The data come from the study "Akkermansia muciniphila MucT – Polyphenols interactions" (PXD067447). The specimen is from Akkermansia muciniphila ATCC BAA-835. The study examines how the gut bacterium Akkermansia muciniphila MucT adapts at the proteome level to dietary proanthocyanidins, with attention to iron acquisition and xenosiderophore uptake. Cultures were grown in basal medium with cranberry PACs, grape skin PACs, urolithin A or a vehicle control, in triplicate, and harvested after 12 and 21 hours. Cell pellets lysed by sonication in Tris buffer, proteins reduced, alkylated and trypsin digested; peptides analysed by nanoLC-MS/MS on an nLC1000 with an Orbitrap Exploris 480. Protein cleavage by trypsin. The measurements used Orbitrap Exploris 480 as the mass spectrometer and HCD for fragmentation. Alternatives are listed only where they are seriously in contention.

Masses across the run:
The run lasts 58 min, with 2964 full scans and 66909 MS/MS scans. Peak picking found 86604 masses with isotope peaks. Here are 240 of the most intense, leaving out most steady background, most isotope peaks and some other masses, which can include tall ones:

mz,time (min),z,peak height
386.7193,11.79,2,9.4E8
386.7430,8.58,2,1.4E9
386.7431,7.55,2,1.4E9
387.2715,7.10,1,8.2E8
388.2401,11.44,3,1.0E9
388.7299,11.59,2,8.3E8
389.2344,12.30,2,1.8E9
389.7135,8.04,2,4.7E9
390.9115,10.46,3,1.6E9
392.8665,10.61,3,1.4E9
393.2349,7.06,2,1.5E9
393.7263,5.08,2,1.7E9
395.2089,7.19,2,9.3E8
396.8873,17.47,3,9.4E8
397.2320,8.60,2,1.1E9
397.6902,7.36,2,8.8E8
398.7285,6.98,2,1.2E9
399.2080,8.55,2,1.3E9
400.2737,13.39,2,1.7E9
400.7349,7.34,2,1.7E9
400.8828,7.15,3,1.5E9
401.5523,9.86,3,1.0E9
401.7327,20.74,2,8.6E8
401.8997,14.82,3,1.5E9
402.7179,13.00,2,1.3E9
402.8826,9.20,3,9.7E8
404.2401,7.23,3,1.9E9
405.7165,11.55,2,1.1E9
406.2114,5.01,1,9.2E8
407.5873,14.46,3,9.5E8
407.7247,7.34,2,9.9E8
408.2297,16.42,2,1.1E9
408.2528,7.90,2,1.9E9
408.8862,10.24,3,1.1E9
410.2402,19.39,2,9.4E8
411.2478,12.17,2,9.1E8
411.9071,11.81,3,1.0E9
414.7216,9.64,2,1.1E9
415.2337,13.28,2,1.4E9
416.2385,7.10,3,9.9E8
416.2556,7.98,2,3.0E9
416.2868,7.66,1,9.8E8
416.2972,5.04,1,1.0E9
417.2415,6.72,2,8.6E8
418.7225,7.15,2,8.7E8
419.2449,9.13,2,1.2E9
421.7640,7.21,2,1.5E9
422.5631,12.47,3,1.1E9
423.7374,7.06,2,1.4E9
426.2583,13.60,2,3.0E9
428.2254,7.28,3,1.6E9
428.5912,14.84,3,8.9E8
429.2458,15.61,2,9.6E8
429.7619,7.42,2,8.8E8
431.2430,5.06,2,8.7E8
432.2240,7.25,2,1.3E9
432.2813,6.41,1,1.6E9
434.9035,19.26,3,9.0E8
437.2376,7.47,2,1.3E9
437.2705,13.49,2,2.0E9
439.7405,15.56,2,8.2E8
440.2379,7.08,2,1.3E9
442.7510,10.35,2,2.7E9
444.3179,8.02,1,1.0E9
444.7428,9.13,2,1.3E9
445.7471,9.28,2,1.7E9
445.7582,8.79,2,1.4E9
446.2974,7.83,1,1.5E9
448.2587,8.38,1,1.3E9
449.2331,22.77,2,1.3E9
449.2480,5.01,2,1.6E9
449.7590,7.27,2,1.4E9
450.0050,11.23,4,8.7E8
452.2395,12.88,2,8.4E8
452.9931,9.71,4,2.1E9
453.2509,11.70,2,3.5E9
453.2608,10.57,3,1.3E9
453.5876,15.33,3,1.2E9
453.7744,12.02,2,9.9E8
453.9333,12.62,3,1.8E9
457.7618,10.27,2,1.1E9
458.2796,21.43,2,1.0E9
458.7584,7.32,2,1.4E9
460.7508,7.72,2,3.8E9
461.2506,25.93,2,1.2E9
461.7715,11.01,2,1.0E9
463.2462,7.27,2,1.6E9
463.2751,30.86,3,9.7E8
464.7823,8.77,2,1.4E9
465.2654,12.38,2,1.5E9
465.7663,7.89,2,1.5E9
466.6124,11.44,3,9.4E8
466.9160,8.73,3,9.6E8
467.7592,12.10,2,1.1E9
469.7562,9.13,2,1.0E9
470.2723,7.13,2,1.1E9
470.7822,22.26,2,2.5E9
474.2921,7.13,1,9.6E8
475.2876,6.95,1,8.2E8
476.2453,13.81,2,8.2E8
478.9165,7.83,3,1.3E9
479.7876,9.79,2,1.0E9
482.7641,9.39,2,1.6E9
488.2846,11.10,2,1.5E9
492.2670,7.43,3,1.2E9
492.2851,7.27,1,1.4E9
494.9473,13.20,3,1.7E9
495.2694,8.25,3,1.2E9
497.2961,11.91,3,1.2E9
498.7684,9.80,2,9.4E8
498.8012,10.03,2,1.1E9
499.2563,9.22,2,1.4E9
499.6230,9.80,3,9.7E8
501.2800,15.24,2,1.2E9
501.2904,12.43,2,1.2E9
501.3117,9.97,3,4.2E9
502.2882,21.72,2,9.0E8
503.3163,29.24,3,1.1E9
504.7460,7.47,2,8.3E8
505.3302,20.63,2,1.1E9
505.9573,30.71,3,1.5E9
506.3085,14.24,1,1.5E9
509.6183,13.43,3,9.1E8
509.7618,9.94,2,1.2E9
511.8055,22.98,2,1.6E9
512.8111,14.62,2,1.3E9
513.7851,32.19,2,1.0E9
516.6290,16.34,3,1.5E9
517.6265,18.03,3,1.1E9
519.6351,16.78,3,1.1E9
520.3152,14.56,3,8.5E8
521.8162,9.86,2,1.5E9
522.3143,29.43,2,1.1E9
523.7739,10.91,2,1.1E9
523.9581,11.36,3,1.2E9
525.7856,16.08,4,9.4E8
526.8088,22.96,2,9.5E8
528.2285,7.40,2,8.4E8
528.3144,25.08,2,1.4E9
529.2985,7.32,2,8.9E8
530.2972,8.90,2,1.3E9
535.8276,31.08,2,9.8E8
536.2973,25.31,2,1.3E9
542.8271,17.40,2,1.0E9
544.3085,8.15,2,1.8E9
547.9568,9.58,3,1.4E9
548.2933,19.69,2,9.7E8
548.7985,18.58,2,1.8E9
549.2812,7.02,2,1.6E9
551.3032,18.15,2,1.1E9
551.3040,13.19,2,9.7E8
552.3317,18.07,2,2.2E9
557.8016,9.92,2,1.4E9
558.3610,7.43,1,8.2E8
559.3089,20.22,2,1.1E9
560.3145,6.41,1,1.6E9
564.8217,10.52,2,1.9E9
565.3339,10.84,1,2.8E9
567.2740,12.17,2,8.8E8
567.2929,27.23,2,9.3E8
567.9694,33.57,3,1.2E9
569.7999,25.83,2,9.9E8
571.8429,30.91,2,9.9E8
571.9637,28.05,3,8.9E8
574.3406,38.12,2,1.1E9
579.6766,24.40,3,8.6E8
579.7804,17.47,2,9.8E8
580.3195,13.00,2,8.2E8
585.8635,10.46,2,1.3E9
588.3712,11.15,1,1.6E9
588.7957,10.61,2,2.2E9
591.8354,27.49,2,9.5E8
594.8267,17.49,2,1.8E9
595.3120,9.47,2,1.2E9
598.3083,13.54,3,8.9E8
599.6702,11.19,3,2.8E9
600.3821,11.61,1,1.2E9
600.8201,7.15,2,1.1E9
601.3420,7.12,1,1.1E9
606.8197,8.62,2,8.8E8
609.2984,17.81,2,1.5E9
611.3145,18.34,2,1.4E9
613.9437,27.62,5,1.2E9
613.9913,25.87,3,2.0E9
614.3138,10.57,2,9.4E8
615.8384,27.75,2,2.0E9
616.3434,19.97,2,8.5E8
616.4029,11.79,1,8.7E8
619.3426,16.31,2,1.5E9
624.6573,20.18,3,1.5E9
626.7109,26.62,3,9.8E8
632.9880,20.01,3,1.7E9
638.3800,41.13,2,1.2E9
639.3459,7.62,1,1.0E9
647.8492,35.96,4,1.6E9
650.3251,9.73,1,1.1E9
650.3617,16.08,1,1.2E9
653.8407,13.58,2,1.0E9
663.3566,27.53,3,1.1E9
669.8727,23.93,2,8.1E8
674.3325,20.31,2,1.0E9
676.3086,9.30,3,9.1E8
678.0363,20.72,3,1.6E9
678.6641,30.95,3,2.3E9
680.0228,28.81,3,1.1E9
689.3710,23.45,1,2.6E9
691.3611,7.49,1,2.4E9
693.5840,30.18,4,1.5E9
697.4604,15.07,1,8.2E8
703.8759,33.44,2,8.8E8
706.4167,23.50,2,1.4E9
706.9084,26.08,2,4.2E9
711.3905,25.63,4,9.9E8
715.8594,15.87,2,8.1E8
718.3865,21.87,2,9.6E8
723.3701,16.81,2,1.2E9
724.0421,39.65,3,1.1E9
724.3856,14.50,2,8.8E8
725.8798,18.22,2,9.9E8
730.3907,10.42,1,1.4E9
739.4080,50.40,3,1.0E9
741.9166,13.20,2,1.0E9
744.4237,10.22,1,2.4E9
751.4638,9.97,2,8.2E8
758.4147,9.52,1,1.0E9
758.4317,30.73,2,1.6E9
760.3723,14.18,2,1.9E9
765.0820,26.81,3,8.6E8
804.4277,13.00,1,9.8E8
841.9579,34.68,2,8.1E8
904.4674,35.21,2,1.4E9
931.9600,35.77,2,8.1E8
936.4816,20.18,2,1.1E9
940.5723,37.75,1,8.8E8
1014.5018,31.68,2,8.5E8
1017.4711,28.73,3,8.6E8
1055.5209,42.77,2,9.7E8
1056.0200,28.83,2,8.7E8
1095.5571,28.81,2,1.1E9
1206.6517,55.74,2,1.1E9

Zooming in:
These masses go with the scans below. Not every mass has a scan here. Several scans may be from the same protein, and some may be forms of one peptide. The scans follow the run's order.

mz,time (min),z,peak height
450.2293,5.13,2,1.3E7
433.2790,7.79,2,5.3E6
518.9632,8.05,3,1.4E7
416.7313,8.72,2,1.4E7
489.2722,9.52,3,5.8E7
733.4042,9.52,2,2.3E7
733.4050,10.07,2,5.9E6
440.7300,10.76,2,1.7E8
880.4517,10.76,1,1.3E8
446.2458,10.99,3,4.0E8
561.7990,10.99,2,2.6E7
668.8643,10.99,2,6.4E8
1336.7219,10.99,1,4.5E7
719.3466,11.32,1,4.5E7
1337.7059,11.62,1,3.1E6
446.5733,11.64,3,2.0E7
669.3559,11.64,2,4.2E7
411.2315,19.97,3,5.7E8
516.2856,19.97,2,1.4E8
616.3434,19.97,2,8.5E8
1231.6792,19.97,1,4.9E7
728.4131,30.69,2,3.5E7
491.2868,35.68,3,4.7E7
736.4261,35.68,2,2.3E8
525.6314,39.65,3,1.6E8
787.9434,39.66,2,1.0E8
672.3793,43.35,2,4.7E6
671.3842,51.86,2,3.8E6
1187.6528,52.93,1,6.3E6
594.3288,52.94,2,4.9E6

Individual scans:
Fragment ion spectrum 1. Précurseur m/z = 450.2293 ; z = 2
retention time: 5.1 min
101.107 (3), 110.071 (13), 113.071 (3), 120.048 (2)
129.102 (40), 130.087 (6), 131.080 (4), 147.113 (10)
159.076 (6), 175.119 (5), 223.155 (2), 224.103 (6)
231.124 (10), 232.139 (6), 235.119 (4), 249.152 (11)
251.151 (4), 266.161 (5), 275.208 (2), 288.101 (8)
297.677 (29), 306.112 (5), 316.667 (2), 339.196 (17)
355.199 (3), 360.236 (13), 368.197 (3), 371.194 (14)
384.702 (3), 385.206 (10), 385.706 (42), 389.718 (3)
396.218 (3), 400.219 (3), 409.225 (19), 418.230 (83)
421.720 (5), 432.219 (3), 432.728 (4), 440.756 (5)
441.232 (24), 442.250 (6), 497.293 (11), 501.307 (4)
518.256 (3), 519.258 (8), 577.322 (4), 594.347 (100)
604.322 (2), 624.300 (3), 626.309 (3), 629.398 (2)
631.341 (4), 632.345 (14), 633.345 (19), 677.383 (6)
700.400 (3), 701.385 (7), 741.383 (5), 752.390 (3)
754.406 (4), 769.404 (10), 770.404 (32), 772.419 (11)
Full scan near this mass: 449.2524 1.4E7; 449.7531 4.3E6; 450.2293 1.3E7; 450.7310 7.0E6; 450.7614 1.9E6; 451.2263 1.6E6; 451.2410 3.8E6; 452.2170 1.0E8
Peak labels: [(101.107, "Imm-K"), (110.071, "Imm-H"), (131.080, "a2"), (159.076, "b2"), (175.119, "y1"), (232.139, "y2"), (249.152, "y4^2"), (288.101, "b3-18"), (297.677, "y5^2"), (306.112, "b3"), (339.196, "y6-64^2"), (360.236, "y3"), (371.194, "y6^2"), (389.718, "y7-64^2"), (418.230, "parent-64^2"), (421.720, "y7^2"), (497.293, "y4"), (577.322, "y5-17"), (594.347, "y5"), (604.322, "b6-64"), (677.383, "y6-64"), (741.383, "y6")]
Candidate: GTM[Oxidation]PHKGR
Posterior probability: 99%
Runners-up: -
Protein: Large ribosomal subunit protein bL28 (rpmB, B2URC9)

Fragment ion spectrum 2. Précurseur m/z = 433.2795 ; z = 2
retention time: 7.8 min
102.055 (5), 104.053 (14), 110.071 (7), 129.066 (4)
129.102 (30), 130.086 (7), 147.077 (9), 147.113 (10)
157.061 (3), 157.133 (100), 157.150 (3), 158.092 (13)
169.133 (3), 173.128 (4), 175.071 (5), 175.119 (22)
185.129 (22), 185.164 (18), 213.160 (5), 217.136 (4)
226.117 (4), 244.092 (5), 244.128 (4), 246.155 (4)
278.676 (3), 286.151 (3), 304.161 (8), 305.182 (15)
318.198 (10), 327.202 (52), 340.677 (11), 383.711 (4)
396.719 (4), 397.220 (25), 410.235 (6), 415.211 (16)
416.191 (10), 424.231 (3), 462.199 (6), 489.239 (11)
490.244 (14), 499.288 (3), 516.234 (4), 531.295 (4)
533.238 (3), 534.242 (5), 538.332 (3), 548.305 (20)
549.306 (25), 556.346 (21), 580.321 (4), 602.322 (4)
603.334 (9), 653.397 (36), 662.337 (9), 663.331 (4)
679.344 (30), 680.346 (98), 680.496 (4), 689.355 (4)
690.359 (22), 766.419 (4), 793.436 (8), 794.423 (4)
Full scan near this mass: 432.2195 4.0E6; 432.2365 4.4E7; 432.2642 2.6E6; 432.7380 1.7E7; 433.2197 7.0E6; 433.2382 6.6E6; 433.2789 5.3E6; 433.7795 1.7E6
Peak labels: [(129.102, "y1-18"), (130.086, "y1-17"), (147.113, "y1"), (185.164, "a2"), (213.160, "b2"), (278.676, "y5^2"), (318.198, "y6-18^2"), (327.202, "y6^2"), (538.332, "y5-18"), (556.346, "y5"), (653.397, "y6")]
Candidate: VLPPSKPK
Posterior probability: 85%
Runners-up: -
Protein: Thioredoxin domain (Amuc_1967, B2UNR4)

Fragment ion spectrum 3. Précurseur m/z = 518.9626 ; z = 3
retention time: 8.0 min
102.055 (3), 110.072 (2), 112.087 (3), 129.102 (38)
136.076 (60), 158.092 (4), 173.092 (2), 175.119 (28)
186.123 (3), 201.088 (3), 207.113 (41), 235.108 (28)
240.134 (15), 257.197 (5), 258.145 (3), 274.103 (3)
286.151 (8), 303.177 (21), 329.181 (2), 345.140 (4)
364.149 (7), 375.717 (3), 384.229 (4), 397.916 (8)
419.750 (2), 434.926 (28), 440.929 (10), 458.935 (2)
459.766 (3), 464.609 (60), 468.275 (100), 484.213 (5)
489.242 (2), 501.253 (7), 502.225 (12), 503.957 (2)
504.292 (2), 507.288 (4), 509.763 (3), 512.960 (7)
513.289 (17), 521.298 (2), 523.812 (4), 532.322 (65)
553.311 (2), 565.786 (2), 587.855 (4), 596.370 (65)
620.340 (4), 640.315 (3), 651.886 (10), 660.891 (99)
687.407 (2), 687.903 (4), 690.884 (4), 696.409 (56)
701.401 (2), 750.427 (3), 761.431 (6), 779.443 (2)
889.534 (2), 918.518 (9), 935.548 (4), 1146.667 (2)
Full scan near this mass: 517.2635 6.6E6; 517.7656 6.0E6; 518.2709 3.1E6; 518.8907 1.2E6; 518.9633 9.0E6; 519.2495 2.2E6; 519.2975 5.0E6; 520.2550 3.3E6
Peak labels: [(102.055, "Imm-E"), (112.087, "Imm-R-17"), (136.076, "Imm-Y"), (158.092, "y1-17"), (173.092, "int AE-28"), (175.119, "y1"), (201.088, "int AE"), (207.113, "a2"), (235.108, "b2"), (240.134, "int EK-18"), (257.197, "int KK"), (258.145, "int EK"), (286.151, "y2-18"), (329.181, "int AEK"), (364.149, "b3"), (375.717, "y6-17^2"), (384.229, "y6^2"), (397.916, "y10^3"), (419.750, "y7^2"), (440.929, "y11^3"), (459.766, "y8-17^2"), (464.609, "y12^3"), (468.275, "y8^2"), (512.960, "parent-18^3"), (513.289, "parent-17^3"), (521.298, "b9^2"), (523.812, "y9-17^2"), (532.322, "y9^2"), (587.855, "y10-17^2"), (596.370, "y10^2"), (620.340, "b5"), (651.886, "y11-18^2"), (660.891, "y11^2"), (687.407, "y12-18^2"), (687.903, "y12-17^2"), (690.884, "b12^2"), (696.409, "y12^2"), (750.427, "y6-17"), (918.518, "y8-17"), (935.548, "y8")]
Candidate: YAEKKPAPRPLER
Posterior probability: 99%
Runners-up: -
Protein: Thioredoxin domain (Amuc_1967, B2UNR4)

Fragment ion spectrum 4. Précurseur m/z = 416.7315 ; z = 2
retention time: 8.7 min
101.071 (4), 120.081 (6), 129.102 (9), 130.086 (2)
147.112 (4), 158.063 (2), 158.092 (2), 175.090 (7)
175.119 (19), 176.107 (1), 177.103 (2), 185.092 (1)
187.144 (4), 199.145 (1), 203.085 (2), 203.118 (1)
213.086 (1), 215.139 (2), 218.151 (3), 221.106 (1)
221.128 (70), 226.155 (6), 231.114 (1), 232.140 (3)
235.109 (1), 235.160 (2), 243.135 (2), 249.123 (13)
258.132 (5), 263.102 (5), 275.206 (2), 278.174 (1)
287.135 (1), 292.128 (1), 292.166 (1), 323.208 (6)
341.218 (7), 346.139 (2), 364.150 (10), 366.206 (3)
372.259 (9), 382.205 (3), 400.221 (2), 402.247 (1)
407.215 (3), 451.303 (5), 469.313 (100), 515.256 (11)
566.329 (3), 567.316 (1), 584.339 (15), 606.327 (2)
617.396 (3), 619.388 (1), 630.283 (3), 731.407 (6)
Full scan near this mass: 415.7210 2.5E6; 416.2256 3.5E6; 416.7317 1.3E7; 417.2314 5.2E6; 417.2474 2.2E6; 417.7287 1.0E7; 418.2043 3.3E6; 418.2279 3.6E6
Peak labels: [(120.081, "Imm-F"), (129.102, "y1-18"), (130.086, "y1-17"), (147.112, "y1"), (185.092, "int DP-28"), (213.086, "int DP"), (221.128, "a2"), (226.155, "int PK"), (231.114, "b2-18"), (235.109, "int FD-28"), (235.160, "y4^2"), (249.123, "b2"), (263.102, "int FD"), (275.206, "y2"), (323.208, "int PPK"), (346.139, "b3-18"), (364.150, "b3"), (366.206, "y6^2"), (372.259, "y3"), (451.303, "y4-18"), (469.313, "y4"), (566.329, "y5-18"), (567.316, "y5-17"), (584.339, "y5"), (731.407, "y6")]
Candidate: TFDPPKK
Posterior probability: 99%
Runners-up: -
Protein: Thioredoxin domain (Amuc_1967, B2UNR4)

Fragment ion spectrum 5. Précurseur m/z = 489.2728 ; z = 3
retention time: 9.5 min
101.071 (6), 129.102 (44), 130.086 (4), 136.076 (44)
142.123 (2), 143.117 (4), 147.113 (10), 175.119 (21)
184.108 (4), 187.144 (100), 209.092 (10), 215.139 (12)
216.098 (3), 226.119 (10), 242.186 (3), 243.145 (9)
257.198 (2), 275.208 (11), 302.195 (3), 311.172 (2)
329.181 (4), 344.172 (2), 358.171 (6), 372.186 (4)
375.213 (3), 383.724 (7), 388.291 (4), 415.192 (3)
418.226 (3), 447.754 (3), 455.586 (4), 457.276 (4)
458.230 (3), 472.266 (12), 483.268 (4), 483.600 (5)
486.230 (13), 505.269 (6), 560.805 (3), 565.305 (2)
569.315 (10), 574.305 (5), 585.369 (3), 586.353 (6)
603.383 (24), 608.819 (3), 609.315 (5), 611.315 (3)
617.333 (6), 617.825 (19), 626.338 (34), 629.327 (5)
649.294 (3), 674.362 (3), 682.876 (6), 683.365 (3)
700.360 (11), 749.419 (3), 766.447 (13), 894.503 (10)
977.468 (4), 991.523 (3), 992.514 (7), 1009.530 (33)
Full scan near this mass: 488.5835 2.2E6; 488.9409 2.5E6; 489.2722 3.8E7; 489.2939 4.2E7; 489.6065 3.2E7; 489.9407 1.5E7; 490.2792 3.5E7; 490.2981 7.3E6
Peak labels: [(129.102, "y1-18"), (130.086, "y1-17"), (136.076, "Imm-Y"), (147.113, "y1"), (187.144, "a2"), (215.139, "b2"), (216.098, "int NT"), (242.186, "int LK"), (243.145, "int NK"), (257.198, "y2-18"), (275.208, "y2"), (302.195, "y5^2"), (311.172, "b3-18"), (329.181, "b3"), (358.171, "int NKN[Deamidated]"), (372.186, "int KN[Deamidated]GA"), (375.213, "y6-17^2"), (383.724, "y6^2"), (388.291, "y3"), (415.192, "int NKN[Deamidated]G"), (447.754, "y8^2"), (455.586, "y12^3"), (457.276, "b4"), (483.268, "parent-18^3"), (483.600, "parent-17^3"), (505.269, "y9^2"), (560.805, "y10-17^2"), (569.315, "y10^2"), (585.369, "y5-18"), (586.353, "y5-17"), (603.383, "y5"), (611.315, "b6-18"), (617.333, "y11-18^2"), (617.825, "y11-17^2"), (626.338, "y11^2"), (629.327, "b6"), (674.362, "y12-17^2"), (682.876, "y12^2"), (700.360, "b7"), (749.419, "y6-17"), (766.447, "y6"), (894.503, "y8"), (977.468, "b9"), (991.523, "y9-18"), (1009.530, "y9")]
Candidate: TINKN[Deamidated]GAYNTLKK
Posterior probability: 99%
Runners-up: -
Protein: Large ribosomal subunit protein bL28 (rpmB, B2URC9)

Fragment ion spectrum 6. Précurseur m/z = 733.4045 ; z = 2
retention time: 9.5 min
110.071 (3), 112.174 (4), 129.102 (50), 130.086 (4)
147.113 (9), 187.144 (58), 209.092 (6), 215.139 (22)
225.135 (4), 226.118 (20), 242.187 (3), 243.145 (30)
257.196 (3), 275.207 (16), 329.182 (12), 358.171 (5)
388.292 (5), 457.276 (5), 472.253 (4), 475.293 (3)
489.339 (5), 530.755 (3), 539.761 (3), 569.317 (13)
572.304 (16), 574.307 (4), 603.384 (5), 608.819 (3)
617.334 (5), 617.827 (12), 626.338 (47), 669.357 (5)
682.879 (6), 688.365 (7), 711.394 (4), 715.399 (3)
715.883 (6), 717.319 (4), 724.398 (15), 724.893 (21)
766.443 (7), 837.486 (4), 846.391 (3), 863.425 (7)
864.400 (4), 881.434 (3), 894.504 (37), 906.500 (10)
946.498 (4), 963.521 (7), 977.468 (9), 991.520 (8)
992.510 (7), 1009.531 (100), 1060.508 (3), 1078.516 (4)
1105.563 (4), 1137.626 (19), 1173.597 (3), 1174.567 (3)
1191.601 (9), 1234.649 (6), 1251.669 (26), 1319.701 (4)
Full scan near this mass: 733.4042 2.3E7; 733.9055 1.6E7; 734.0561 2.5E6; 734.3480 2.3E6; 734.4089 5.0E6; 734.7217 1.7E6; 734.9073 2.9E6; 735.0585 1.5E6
The same neutral mass as scan 5, in a different charge state and at about the same time. Shared peaks include scan 5's y3, y5, y6, y8, y9, y10^2, y11^2 and y12^2.
Peak labels: [(129.102, "y1-18"), (130.086, "y1-17"), (147.113, "y1"), (187.144, "a2"), (215.139, "b2"), (242.187, "int LK"), (243.145, "int NK"), (257.196, "y2-18"), (275.207, "y2"), (329.182, "b3"), (358.171, "int NKN[Deamidated]"), (388.292, "y3"), (457.276, "b4"), (489.339, "y4"), (530.755, "b10-18^2"), (539.761, "b10^2"), (569.317, "y10^2"), (572.304, "b5"), (603.384, "y5"), (617.334, "y11-18^2"), (617.827, "y11-17^2"), (626.338, "y11^2"), (682.879, "y12^2"), (724.398, "parent-18^2"), (724.893, "parent-17^2"), (766.443, "y6"), (837.486, "y7"), (846.391, "b8-17"), (863.425, "b8"), (894.504, "y8"), (977.468, "b9"), (991.520, "y9-18"), (992.510, "y9-17"), (1009.531, "y9"), (1060.508, "b10-18"), (1078.516, "b10"), (1137.626, "y10"), (1173.597, "b11-18"), (1174.567, "b11-17"), (1191.601, "b11"), (1234.649, "y11-17"), (1251.669, "y11"), (1319.701, "b12")]
Candidate: TINKN[Deamidated]GAYNTLKK
Posterior probability: 99%
Runners-up: -
Protein: Large ribosomal subunit protein bL28 (rpmB, B2URC9)

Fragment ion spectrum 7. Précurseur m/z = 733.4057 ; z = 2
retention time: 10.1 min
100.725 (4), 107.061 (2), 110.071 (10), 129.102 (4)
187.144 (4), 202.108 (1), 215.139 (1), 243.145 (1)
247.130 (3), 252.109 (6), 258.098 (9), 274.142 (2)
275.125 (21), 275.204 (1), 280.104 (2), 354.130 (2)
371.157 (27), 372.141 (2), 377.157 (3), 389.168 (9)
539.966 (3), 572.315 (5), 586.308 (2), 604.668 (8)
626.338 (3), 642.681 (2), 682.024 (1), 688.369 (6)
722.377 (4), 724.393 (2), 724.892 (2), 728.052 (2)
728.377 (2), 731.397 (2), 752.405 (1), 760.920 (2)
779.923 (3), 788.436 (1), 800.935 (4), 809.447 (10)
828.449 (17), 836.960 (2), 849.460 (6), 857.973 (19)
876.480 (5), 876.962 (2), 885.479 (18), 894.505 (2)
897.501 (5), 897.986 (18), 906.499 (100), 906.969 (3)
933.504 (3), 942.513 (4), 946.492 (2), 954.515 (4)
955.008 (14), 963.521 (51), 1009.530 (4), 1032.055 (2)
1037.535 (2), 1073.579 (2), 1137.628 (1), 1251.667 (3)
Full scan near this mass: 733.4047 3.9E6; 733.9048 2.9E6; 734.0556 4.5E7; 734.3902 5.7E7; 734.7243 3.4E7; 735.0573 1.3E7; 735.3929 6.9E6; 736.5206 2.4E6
The same neutral mass as scan 5, at another charge. Recurring here: scan 5's b2, y2, y8, y9 and y11^2.
Peak labels: [(129.102, "y1-18"), (187.144, "a2"), (215.139, "b2"), (275.204, "y2"), (626.338, "y11^2"), (724.393, "parent-18^2"), (724.892, "parent-17^2"), (894.505, "y8"), (1009.530, "y9"), (1137.628, "y10"), (1251.667, "y11")]
Candidate: TINKN[Deamidated]GAYNTLKK
Posterior probability: 70%
Runners-up: -
Protein: Large ribosomal subunit protein bL28 (rpmB, B2URC9), if the peptide is right

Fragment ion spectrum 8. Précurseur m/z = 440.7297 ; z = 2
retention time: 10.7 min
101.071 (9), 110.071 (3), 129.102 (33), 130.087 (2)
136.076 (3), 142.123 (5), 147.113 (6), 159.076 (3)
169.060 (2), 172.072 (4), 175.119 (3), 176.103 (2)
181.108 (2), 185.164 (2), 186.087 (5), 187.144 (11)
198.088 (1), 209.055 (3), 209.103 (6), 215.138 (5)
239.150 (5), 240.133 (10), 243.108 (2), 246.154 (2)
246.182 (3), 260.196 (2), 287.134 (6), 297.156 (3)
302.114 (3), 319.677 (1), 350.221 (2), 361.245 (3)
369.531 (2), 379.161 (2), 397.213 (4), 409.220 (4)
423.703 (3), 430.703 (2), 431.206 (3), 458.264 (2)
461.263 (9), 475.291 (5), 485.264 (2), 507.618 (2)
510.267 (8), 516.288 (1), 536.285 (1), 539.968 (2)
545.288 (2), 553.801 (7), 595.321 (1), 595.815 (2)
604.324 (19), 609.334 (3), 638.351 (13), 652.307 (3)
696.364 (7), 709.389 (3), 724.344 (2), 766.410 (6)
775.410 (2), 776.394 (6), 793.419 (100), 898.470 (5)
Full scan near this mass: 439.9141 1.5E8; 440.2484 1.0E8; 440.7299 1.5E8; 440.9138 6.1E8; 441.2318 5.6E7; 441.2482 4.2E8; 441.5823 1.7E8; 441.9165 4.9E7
Peak labels: [(129.102, "y1-18"), (130.087, "y1-17"), (136.076, "Imm-Y"), (147.113, "y1"), (172.072, "b2"), (243.108, "b3"), (260.196, "y2"), (319.677, "y5^2"), (361.245, "y3"), (458.264, "y4-17"), (475.291, "y4"), (638.351, "y5"), (709.389, "y6"), (766.410, "y7")]
Candidate: NGAYNTLK
Posterior probability: 90%
Runners-up: -
Protein: Large ribosomal subunit protein bL28 (rpmB, B2URC9)

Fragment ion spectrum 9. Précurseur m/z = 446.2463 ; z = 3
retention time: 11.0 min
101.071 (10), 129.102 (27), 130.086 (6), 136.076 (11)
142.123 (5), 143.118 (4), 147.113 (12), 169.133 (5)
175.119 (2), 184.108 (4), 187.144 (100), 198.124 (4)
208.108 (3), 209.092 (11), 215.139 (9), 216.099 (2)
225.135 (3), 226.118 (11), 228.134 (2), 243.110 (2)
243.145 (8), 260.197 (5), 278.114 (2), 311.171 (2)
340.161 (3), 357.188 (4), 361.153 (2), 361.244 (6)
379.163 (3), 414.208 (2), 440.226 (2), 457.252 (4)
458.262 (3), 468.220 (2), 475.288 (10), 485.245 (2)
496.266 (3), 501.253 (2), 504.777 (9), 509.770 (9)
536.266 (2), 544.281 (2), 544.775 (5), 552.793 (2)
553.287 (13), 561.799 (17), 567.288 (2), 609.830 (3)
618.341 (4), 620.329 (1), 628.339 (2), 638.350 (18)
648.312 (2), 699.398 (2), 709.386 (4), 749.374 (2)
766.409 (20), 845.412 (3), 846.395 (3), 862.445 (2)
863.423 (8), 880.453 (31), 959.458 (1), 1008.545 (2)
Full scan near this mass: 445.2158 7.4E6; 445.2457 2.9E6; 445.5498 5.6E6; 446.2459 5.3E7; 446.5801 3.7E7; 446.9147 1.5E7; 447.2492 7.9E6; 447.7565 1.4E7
Compared with scan 8, this peptide measures about 456.27 Da heavier. Shared peaks include scan 8's y1, y2, y3, y4, y5, y6 and y7. Shifted by that mass: scan 8's b2 to 628.339 (b6 here).
Peak labels: [(129.102, "y1-18"), (130.086, "y1-17"), (136.076, "Imm-Y"), (147.113, "y1"), (187.144, "a2"), (215.139, "b2"), (216.099, "int NT"), (228.134, "int IN"), (243.110, "int NGA"), (243.145, "int NK"), (260.197, "y2"), (278.114, "int YN"), (311.171, "b3-18"), (357.188, "int NKN"), (361.153, "int YNT-18"), (361.244, "y3"), (379.163, "int YNT"), (414.208, "int NKNG"), (458.262, "y4-17"), (475.288, "y4"), (496.266, "y9-17^2"), (504.777, "y9^2"), (552.793, "y10-18^2"), (553.287, "y10-17^2"), (561.799, "y10^2"), (609.830, "y11-17^2"), (618.341, "y11^2"), (628.339, "b6"), (638.350, "y5"), (709.386, "y6"), (766.409, "y7"), (845.412, "b8-17"), (862.445, "b8"), (863.423, "y8-17"), (880.453, "y8"), (959.458, "b9-17"), (1008.545, "y9")]
Candidate: TINKNGAYNTLK
Posterior probability: 99%
Runners-up: -
Protein: Large ribosomal subunit protein bL28 (rpmB, B2URC9)

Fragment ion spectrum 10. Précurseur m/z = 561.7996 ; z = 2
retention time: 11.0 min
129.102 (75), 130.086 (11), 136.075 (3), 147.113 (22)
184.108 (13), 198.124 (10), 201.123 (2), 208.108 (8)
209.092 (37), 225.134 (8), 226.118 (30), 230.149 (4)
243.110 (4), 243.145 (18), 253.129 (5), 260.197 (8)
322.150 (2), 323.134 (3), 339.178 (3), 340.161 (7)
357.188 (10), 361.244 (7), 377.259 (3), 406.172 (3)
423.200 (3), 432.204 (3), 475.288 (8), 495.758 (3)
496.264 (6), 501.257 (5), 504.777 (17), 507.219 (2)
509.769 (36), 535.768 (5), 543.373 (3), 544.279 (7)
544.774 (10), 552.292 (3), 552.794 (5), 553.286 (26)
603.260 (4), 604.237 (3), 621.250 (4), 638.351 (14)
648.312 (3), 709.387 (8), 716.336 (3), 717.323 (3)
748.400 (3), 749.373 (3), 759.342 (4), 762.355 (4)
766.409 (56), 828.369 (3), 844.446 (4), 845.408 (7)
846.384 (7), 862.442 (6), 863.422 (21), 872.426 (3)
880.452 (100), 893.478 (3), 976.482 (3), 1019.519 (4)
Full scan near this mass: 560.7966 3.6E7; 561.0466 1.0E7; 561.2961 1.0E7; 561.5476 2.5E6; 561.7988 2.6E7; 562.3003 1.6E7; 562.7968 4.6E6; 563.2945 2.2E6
Against scan 9, the neutral mass is about 214.13 Da lighter. The two peak together, so the shorter may have broken off the longer in the ion source. The peaks in common include that scan's y2, y3, y4, y5, y6, y7, y8 and y9^2. Shifted by that mass: scan 9's b8 to 648.312 (b6 here).
Peak labels: [(129.102, "y1-18"), (130.086, "y1-17"), (136.075, "Imm-Y"), (147.113, "y1"), (225.134, "b2-18"), (226.118, "b2-17"), (243.110, "int NGA"), (243.145, "b2"), (260.197, "y2"), (339.178, "b3-18"), (340.161, "b3-17"), (357.188, "b3"), (361.244, "y3"), (406.172, "int NGAY"), (423.200, "b8-18^2"), (432.204, "b8^2"), (475.288, "y4"), (496.264, "y9-17^2"), (504.777, "y9^2"), (552.794, "parent-18^2"), (553.286, "parent-17^2"), (638.351, "y5"), (648.312, "b6"), (709.387, "y6"), (748.400, "y7-18"), (762.355, "b7"), (766.409, "y7"), (862.442, "y8-18"), (863.422, "y8-17"), (880.452, "y8"), (976.482, "b9")]
Candidate: NKNGAYNTLK
Posterior probability: 99%
Runners-up: -
Protein: Large ribosomal subunit protein bL28 (rpmB, B2URC9)

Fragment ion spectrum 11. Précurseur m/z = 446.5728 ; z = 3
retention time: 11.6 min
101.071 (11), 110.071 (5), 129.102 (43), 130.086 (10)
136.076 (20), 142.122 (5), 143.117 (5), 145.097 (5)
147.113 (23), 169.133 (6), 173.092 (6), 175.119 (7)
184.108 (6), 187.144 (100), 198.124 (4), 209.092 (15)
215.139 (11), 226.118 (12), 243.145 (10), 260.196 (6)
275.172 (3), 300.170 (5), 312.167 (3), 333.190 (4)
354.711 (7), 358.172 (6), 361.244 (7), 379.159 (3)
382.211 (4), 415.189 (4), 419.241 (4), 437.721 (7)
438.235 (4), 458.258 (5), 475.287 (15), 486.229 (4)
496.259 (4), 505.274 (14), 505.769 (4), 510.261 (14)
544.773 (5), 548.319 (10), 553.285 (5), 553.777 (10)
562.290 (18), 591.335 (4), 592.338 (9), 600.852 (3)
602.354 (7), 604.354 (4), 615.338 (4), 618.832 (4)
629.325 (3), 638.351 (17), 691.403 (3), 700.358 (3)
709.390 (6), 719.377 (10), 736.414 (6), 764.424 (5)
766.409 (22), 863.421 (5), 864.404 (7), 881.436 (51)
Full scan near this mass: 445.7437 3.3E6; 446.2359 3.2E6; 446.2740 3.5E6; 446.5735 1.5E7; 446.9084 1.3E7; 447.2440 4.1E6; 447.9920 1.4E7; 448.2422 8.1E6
Relative to scan 9, the neutral mass is about 0.98 Da heavier. The peaks in common include that scan's b2, y1, y2, y3, y4, y5, y6 and y7. Moved by the same mass, divided by the ion's charge: scan 9's b6 to 629.325, b8 to 863.421, y8 to 881.436, y9^2 to 505.274, y10^2 to 562.290.
Peak labels: [(129.102, "y1-18"), (130.086, "y1-17"), (136.076, "Imm-Y"), (147.113, "y1"), (187.144, "a2"), (215.139, "b2"), (243.145, "int NK"), (260.196, "y2"), (358.172, "int NKN[Deamidated]"), (361.244, "y3"), (379.159, "int YNT"), (458.258, "y4-17"), (475.287, "y4"), (496.259, "y9-18^2"), (505.274, "y9^2"), (553.285, "y10-18^2"), (553.777, "y10-17^2"), (562.290, "y10^2"), (618.832, "y11^2"), (629.325, "b6"), (638.351, "y5"), (700.358, "b7"), (709.390, "y6"), (766.409, "y7"), (863.421, "b8"), (864.404, "y8-17"), (881.436, "y8")]
Candidate: TINKN[Deamidated]GAYNTLK
Posterior probability: 99%
Runners-up: -
Protein: Large ribosomal subunit protein bL28 (rpmB, B2URC9)

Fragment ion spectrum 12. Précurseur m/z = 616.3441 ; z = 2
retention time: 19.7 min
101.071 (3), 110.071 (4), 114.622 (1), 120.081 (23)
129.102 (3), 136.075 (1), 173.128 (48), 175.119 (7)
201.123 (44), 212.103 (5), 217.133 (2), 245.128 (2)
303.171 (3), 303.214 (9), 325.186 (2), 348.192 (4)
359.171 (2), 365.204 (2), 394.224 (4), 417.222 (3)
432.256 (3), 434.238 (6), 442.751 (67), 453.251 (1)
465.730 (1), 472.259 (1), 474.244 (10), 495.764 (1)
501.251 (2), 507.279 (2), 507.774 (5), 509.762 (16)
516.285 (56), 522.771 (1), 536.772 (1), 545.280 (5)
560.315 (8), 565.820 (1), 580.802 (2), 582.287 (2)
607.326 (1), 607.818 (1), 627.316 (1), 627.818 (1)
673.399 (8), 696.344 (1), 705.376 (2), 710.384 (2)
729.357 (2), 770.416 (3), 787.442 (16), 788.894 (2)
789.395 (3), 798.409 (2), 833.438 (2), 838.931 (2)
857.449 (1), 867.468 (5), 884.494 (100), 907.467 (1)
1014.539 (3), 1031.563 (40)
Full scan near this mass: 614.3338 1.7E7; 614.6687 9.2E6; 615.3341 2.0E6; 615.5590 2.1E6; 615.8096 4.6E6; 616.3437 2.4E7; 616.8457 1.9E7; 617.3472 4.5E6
Peak labels: [(101.071, "Imm-Q"), (120.081, "Imm-F"), (173.128, "a2"), (175.119, "y1"), (201.123, "b2"), (212.103, "int PN"), (217.133, "int FP-28"), (245.128, "int FP"), (303.214, "y2"), (325.186, "int PNL"), (348.192, "b3"), (359.171, "int FPN"), (394.224, "y6^2"), (432.256, "y3"), (434.238, "y7-17^2"), (442.751, "y7^2"), (472.259, "int FPNL"), (507.279, "y8-18^2"), (507.774, "y8-17^2"), (516.285, "y8^2"), (560.315, "y4"), (565.820, "y9^2"), (582.287, "int PNLQE"), (673.399, "y5"), (710.384, "int PNLQEK"), (770.416, "y6-17"), (787.442, "y6"), (867.468, "y7-17"), (884.494, "y7"), (1014.539, "y8-17"), (1031.563, "y8")]
Candidate: TVFPNLQEKR
Posterior probability: 99%
Runners-up: -
Protein: Large ribosomal subunit protein bL28 (rpmB, B2URC9)

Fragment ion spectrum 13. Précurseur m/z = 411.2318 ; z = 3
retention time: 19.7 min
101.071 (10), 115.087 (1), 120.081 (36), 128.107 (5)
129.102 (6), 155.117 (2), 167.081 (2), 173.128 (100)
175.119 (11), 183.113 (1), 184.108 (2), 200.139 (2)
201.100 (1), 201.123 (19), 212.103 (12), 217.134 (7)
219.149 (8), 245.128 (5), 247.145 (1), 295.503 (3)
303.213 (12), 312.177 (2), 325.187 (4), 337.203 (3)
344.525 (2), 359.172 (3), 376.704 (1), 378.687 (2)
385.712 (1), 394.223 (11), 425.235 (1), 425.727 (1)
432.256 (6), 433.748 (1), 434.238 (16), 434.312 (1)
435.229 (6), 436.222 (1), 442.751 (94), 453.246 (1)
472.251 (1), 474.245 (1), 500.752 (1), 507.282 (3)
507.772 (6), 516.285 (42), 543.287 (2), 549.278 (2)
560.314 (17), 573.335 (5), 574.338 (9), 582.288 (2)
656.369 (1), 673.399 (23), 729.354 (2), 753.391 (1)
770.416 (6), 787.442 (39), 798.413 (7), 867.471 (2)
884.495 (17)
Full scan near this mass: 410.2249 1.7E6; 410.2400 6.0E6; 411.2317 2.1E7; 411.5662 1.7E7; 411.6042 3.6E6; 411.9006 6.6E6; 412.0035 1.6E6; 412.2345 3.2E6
Same neutral mass as scan 12, at another charge and at about the same time. The peaks in common include that scan's y3, y4, y5, y6, y6^2, y7, y7^2 and y8^2.
Peak labels: [(101.071, "Imm-Q"), (120.081, "Imm-F"), (173.128, "a2"), (175.119, "y1"), (183.113, "b2-18"), (184.108, "int PN-28"), (201.123, "b2"), (212.103, "int PN"), (217.134, "int FP-28"), (219.149, "int VF-28"), (245.128, "int FP"), (247.145, "int VF"), (295.503, "y7^3"), (303.213, "y2"), (325.187, "int PNL"), (337.203, "y5^2"), (344.525, "y8^3"), (359.172, "int FPN"), (385.712, "y6-17^2"), (394.223, "y6^2"), (432.256, "y3"), (433.748, "y7-18^2"), (434.238, "y7-17^2"), (442.751, "y7^2"), (453.246, "int PNLQ"), (472.251, "int FPNL"), (507.282, "y8-18^2"), (507.772, "y8-17^2"), (516.285, "y8^2"), (543.287, "y4-17"), (560.314, "y4"), (582.288, "int PNLQE"), (656.369, "y5-17"), (673.399, "y5"), (770.416, "y6-17"), (787.442, "y6"), (867.471, "y7-17"), (884.495, "y7")]
Candidate: TVFPNLQEKR
Posterior probability: 99%
Runners-up: -
Protein: Large ribosomal subunit protein bL28 (rpmB, B2URC9)

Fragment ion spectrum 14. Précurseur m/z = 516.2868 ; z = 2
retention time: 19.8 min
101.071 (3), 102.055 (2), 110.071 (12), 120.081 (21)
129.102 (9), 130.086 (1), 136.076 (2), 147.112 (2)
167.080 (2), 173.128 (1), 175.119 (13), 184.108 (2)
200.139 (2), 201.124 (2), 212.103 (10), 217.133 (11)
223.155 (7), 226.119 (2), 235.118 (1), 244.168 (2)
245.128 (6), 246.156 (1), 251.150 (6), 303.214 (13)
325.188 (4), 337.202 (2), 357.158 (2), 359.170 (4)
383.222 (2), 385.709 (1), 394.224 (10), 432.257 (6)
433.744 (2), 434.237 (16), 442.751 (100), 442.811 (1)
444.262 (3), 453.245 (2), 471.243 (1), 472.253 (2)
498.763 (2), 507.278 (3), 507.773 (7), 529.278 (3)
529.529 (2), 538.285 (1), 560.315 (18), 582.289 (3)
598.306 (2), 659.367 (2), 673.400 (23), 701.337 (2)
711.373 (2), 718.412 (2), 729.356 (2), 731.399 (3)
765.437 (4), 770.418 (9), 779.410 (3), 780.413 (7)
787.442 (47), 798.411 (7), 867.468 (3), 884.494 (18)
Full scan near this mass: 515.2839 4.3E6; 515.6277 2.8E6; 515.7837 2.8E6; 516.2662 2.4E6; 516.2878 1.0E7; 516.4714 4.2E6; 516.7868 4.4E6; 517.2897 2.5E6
Against scan 13, the neutral mass is about 200.11 Da lighter. The two peak together, so the shorter may have broken off the longer in the ion source. Recurring here: scan 13's y3, y4, y5, y5^2, y6, y6^2, y7 and y7^2.
Peak labels: [(101.071, "Imm-Q"), (102.055, "Imm-E"), (120.081, "Imm-F"), (175.119, "y1"), (184.108, "int PN-28"), (212.103, "int PN"), (217.133, "a2"), (245.128, "b2"), (303.214, "y2"), (325.188, "int PNL"), (337.202, "y5^2"), (359.170, "b3"), (385.709, "y6-17^2"), (394.224, "y6^2"), (432.257, "y3"), (433.744, "y7-18^2"), (434.237, "y7-17^2"), (442.751, "y7^2"), (444.262, "a4"), (453.245, "int PNLQ"), (472.253, "b4"), (507.278, "parent-18^2"), (507.773, "parent-17^2"), (560.315, "y4"), (582.289, "int PNLQE"), (673.400, "y5"), (729.356, "b6"), (770.418, "y6-17"), (787.442, "y6"), (867.468, "y7-17"), (884.494, "y7")]
Candidate: FPNLQEKR
Posterior probability: 99%
Runners-up: -
Protein: Large ribosomal subunit protein bL28 (rpmB, B2URC9)

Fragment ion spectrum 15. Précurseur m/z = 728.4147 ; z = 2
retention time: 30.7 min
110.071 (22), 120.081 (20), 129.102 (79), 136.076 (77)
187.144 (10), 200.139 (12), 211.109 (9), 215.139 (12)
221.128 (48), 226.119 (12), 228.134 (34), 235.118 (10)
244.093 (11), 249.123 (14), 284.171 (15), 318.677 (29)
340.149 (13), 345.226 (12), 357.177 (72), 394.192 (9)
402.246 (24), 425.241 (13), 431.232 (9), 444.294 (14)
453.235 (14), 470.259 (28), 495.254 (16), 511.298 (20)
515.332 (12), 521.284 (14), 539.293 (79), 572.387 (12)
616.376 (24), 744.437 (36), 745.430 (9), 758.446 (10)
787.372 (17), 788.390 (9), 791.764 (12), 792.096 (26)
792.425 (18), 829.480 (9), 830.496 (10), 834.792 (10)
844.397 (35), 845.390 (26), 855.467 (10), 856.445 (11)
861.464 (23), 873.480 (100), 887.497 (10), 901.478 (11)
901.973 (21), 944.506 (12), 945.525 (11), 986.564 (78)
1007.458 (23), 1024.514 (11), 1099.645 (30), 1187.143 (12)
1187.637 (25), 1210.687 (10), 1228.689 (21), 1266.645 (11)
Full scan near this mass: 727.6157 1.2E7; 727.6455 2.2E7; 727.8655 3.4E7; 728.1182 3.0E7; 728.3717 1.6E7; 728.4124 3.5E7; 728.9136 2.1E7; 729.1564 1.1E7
Peak labels: [(200.139, "a2"), (211.109, "b2-17"), (228.134, "b2"), (340.149, "b3-17"), (357.177, "b3"), (402.246, "y3"), (453.235, "b4-17"), (470.259, "b4"), (515.332, "y4"), (616.376, "y5"), (744.437, "y6"), (855.467, "y7-18"), (856.445, "y7-17"), (873.480, "y7"), (986.564, "y8"), (1099.645, "y9"), (1210.687, "b10"), (1228.689, "y10")]
Candidate: LNELIEQTIRVQ
Posterior probability: 99%
Runners-up: -
Protein: Thioredoxin domain (Amuc_1967, B2UNR4)
Likely co-fragmented peptide: EGRPVPPQYAGLKFFNVYGPNEYHK (4+, m/z 727.62): y2 284.171, b5 539.293, y6 787.372, y7 844.397, y8 1007.458, b9 1024.514

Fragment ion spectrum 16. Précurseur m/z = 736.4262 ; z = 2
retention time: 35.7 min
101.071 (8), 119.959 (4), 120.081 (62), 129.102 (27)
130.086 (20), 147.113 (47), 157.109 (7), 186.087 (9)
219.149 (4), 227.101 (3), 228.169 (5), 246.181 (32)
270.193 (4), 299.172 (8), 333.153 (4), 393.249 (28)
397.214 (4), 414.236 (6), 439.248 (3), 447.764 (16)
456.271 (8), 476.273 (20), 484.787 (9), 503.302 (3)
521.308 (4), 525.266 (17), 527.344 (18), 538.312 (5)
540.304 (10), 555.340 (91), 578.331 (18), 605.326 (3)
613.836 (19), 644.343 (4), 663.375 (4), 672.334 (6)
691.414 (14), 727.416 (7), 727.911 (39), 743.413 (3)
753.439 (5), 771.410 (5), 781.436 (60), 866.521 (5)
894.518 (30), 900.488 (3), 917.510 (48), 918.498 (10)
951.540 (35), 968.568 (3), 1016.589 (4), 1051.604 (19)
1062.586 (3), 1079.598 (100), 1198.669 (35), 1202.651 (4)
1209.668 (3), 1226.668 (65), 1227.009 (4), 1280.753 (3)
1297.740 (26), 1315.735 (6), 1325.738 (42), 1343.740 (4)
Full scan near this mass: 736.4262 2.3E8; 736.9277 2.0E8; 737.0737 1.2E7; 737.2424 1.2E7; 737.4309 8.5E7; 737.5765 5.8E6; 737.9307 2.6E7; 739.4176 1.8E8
Peak labels: [(101.071, "Imm-Q"), (120.081, "Imm-F"), (129.102, "y1-18"), (130.086, "y1-17"), (147.113, "y1"), (186.087, "int GQ"), (227.101, "int PE"), (228.169, "y2-18"), (246.181, "y2"), (270.193, "b2"), (299.172, "int LGQ"), (333.153, "int GQF"), (393.249, "y3"), (439.248, "b3-17"), (447.764, "b7^2"), (456.271, "b3"), (476.273, "b8^2"), (521.308, "y4"), (525.266, "int PELGQ"), (527.344, "a4"), (538.312, "b4-17"), (540.304, "b9^2"), (555.340, "b4"), (578.331, "y5"), (605.326, "b10-17^2"), (613.836, "b10^2"), (663.375, "b11^2"), (672.334, "int PELGQF"), (691.414, "y6"), (727.416, "parent-18^2"), (727.911, "parent-17^2"), (753.439, "a6"), (781.436, "b6"), (866.521, "a7"), (894.518, "b7"), (900.488, "y8-17"), (917.510, "y8"), (951.540, "b8"), (1051.604, "a9"), (1079.598, "b9"), (1198.669, "a10"), (1202.651, "y10"), (1226.668, "b10"), (1297.740, "y11-18"), (1315.735, "y11"), (1325.738, "b11")]
Candidate: RIWVPELGQFVK
Posterior probability: 99%
Runners-up: -
Protein: Large ribosomal subunit protein bL28 (rpmB, B2URC9)

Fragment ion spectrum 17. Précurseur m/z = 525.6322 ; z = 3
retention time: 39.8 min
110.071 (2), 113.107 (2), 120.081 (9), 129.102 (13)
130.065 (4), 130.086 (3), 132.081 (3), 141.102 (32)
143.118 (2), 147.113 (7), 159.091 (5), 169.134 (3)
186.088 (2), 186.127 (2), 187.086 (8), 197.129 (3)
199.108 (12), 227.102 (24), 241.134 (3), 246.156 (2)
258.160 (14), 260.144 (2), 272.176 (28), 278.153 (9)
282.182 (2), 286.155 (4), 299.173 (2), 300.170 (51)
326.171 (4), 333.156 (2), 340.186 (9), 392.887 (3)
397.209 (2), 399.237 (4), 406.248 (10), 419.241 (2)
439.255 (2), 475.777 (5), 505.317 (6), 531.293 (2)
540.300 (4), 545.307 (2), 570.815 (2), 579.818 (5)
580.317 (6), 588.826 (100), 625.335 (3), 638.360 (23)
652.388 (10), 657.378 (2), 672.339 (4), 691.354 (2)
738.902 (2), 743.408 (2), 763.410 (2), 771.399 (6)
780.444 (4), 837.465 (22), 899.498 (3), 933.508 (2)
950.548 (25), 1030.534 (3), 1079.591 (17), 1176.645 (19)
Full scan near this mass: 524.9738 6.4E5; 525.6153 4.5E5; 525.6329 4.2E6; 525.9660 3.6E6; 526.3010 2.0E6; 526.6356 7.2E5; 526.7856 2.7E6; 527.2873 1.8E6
Peak labels: [(120.081, "Imm-F"), (129.102, "y1-18"), (130.086, "y1-17"), (147.113, "y1"), (159.091, "Imm-W"), (169.134, "int VP-28"), (186.088, "int GQ"), (197.129, "int VP"), (199.108, "int PE-28"), (227.102, "int PE"), (258.160, "int WV-28"), (260.144, "y2-18"), (272.176, "a2"), (278.153, "y2"), (286.155, "int WV"), (299.173, "int LGQ"), (300.170, "b2"), (326.171, "int VPE"), (333.156, "int GQF"), (340.186, "int PEL"), (392.887, "y10^3"), (397.209, "int PELG"), (399.237, "b3"), (406.248, "y3"), (419.241, "y7^2"), (439.255, "int VPEL"), (475.777, "y8^2"), (505.317, "y4"), (531.293, "y9-18^2"), (540.300, "y9^2"), (579.818, "y10-18^2"), (580.317, "y10-17^2"), (588.826, "y10^2"), (625.335, "b5"), (638.360, "y11^2"), (652.388, "y5"), (672.339, "int PELGQF"), (763.410, "y6-17"), (780.444, "y6"), (837.465, "y7"), (950.548, "y8"), (1079.591, "y9"), (1176.645, "y10")]
Candidate: IWVPELGQFVKMK
Posterior probability: 99%
Runners-up: -
Protein: Large ribosomal subunit protein bL28 (rpmB, B2URC9)

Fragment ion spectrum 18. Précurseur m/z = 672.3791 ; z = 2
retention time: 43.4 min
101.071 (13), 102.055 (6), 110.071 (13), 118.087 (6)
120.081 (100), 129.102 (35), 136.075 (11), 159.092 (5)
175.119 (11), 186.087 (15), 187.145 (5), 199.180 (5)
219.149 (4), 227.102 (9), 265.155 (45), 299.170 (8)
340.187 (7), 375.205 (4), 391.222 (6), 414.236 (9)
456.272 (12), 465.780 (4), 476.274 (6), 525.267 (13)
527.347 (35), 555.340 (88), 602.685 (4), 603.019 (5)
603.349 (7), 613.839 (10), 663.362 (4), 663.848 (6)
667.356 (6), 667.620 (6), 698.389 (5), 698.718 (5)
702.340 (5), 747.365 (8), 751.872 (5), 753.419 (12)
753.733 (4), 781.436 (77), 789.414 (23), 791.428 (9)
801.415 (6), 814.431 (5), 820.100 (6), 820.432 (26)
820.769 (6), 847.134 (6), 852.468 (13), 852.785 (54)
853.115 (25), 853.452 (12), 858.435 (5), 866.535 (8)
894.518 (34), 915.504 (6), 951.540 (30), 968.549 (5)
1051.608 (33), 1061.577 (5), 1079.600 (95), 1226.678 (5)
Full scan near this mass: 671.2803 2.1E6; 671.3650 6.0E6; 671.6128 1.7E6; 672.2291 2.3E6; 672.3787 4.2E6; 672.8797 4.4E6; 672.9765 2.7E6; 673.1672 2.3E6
Against scan 16, the neutral mass is about 128.09 Da lighter. The peaks in common include scan 16's b4, b6, b7, b8, b8^2, b9, b10 and b10^2. Shifted by that mass: that scan's y2 to 118.087 (y1 here), y3 to 265.155 (y2 here), y8 to 789.414 (y7 here).
Peak labels: [(101.071, "Imm-Q"), (102.055, "Imm-E"), (118.087, "y1"), (120.081, "Imm-F"), (159.092, "Imm-W"), (186.087, "int GQ"), (227.102, "int PE"), (265.155, "y2"), (299.170, "int LGQ"), (340.187, "int PEL"), (375.205, "y3-18"), (391.222, "b6^2"), (456.272, "b3"), (476.274, "b8^2"), (525.267, "int PELGQ"), (527.347, "a4"), (555.340, "b4"), (613.839, "b10^2"), (781.436, "b6"), (789.414, "y7"), (894.518, "b7"), (951.540, "b8"), (1051.608, "a9"), (1079.600, "b9"), (1226.678, "b10")]
Candidate: RIWVPELGQFV
Posterior probability: 99%
Runners-up: -
Protein: Large ribosomal subunit protein bL28 (rpmB, B2URC9)

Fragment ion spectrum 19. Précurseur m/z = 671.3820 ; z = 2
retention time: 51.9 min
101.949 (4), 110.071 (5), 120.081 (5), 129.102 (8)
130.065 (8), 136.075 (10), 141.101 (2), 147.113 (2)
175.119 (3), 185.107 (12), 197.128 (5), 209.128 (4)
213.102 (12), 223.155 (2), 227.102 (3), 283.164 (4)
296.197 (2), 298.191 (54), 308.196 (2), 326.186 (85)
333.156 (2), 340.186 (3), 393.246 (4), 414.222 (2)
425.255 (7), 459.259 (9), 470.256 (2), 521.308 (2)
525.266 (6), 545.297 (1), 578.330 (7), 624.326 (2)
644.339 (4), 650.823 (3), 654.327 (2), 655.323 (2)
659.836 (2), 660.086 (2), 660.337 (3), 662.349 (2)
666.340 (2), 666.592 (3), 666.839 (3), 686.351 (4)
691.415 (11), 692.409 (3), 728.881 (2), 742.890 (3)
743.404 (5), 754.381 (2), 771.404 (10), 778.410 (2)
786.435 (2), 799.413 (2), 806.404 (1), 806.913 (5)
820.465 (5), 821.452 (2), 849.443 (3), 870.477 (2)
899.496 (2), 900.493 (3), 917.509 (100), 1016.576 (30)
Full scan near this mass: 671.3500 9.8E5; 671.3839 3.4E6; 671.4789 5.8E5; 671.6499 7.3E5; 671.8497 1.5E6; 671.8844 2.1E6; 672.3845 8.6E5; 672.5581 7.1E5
Against scan 16, the neutral mass is about 130.09 Da lighter. Recurring here: that scan's y1, y3, y4, y5, y6 and y8. Shifted by that mass: scan 16's b3 to 326.186 (b2 here), b4 to 425.255 (b3 here), b8 to 821.452 (b7 here).
Peak labels: [(120.081, "Imm-F"), (129.102, "y1-18"), (147.113, "y1"), (197.128, "int VP"), (227.102, "int PE"), (298.191, "a2"), (326.186, "b2"), (333.156, "int GQF"), (340.186, "int PEL"), (393.246, "y3"), (425.255, "b3"), (459.259, "y8^2"), (521.308, "y4"), (525.266, "int PELGQ"), (578.330, "y5"), (691.415, "y6"), (821.452, "b7"), (899.496, "y8-18"), (917.509, "y8"), (1016.576, "y9")]
Candidate: [Delta:H(2)C(2)]-IWVPELGQFVK
Posterior probability: 85%
Runners-up: -
Protein: Large ribosomal subunit protein bL28 (rpmB, B2URC9)

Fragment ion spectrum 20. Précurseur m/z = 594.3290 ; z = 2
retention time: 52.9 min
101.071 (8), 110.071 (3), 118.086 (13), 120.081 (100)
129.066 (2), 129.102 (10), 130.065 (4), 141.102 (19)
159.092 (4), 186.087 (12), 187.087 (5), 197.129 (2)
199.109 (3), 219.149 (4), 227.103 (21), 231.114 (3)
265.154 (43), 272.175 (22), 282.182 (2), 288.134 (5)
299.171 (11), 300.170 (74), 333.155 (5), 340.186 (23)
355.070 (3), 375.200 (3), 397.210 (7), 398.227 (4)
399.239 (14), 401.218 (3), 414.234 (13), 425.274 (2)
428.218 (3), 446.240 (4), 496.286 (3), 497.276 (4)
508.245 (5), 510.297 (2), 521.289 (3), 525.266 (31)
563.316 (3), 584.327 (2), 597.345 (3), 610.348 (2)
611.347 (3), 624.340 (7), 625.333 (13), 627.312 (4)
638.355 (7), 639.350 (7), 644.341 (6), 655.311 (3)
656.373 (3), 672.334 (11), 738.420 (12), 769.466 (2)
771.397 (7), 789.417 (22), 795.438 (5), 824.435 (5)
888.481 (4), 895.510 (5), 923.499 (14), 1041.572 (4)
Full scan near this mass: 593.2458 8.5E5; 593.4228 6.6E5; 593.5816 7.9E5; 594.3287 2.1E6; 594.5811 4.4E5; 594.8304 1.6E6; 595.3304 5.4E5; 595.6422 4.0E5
Relative to scan 18, the neutral mass is about 156.10 Da lighter. Shared peaks include scan 18's y1, y2 and y7. Shifted by that mass: that scan's b3 to 300.170 (b2 here), b4 to 399.239 (b3 here), b6 to 625.333 (b5 here), b7 to 738.420 (b6 here), b8 to 795.438 (b7 here).
Peak labels: [(101.071, "Imm-Q"), (118.086, "y1"), (120.081, "Imm-F"), (159.092, "Imm-W"), (186.087, "int GQ"), (197.129, "int VP"), (199.109, "int PE-28"), (227.103, "int PE"), (265.154, "y2"), (272.175, "a2"), (299.171, "int LGQ"), (300.170, "b2"), (333.155, "int GQF"), (340.186, "int PEL"), (375.200, "y3-18"), (397.210, "int PELG"), (399.239, "b3"), (446.240, "int LGQF"), (496.286, "b4"), (525.266, "int PELGQ"), (563.316, "y5"), (625.333, "b5"), (672.334, "int PELGQF"), (738.420, "b6"), (771.397, "y7-18"), (789.417, "y7"), (795.438, "b7"), (888.481, "y8"), (923.499, "b8")]
Candidate: IWVPELGQFV
Posterior probability: 99%
Runners-up: -
Protein: Large ribosomal subunit protein bL28 (rpmB, B2URC9)

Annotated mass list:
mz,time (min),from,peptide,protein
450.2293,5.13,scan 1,GTM[Oxidation]PHKGR,rpmB
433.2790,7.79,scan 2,VLPPSKPK,Thioredoxin domain (B2UNR4)
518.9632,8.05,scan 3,YAEKKPAPRPLER,Thioredoxin domain (B2UNR4)
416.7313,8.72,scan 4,TFDPPKK,Thioredoxin domain (B2UNR4)
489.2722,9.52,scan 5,TINKN[Deamidated]GAYNTLKK,rpmB
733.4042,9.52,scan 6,TINKN[Deamidated]GAYNTLKK,rpmB
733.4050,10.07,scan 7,TINKN[Deamidated]GAYNTLKK (uncertain),"rpmB, if the peptide is right"
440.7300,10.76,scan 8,NGAYNTLK,rpmB
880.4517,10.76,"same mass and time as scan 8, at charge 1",NGAYNTLK,rpmB
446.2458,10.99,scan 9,TINKNGAYNTLK,rpmB
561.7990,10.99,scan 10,NKNGAYNTLK,rpmB
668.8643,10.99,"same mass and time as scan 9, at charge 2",TINKNGAYNTLK,rpmB
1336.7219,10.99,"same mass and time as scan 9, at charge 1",TINKNGAYNTLK,rpmB
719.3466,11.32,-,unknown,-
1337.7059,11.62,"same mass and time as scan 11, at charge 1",TINKN[Deamidated]GAYNTLK,rpmB
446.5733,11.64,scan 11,TINKN[Deamidated]GAYNTLK,rpmB
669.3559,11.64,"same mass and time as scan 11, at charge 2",TINKN[Deamidated]GAYNTLK,rpmB
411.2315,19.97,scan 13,TVFPNLQEKR,rpmB
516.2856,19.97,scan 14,FPNLQEKR,rpmB
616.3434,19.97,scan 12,TVFPNLQEKR,rpmB
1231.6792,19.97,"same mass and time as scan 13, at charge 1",TVFPNLQEKR,rpmB
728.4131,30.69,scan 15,LNELIEQTIRVQ,Thioredoxin domain (B2UNR4)
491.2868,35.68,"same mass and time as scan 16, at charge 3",RIWVPELGQFVK,rpmB
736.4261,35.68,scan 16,RIWVPELGQFVK,rpmB
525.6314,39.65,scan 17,IWVPELGQFVKMK,rpmB
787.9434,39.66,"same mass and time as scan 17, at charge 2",IWVPELGQFVKMK,rpmB
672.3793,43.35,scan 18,RIWVPELGQFV,rpmB
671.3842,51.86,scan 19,[Delta:H(2)C(2)]-IWVPELGQFVK,rpmB
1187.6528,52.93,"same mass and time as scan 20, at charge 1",IWVPELGQFV,rpmB
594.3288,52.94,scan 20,IWVPELGQFV,rpmB

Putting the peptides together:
- Scans 1, 5, 6, 8, 9, 10, 11, 12, 13, 14, 16, 17, 18, 19 and 20: 12 peptides of Large ribosomal subunit protein bL28 (rpmB, B2URC9). These scans cover residues 9-16, 41-63 and 71-83 of its 87 residues. Scan 7 may belong here too.
- Scans 2, 3, 4 and 15: 4 peptides of Thioredoxin domain (Amuc_1967, B2UNR4). These scans cover residues 30-57 and 158-169 of its 169 residues.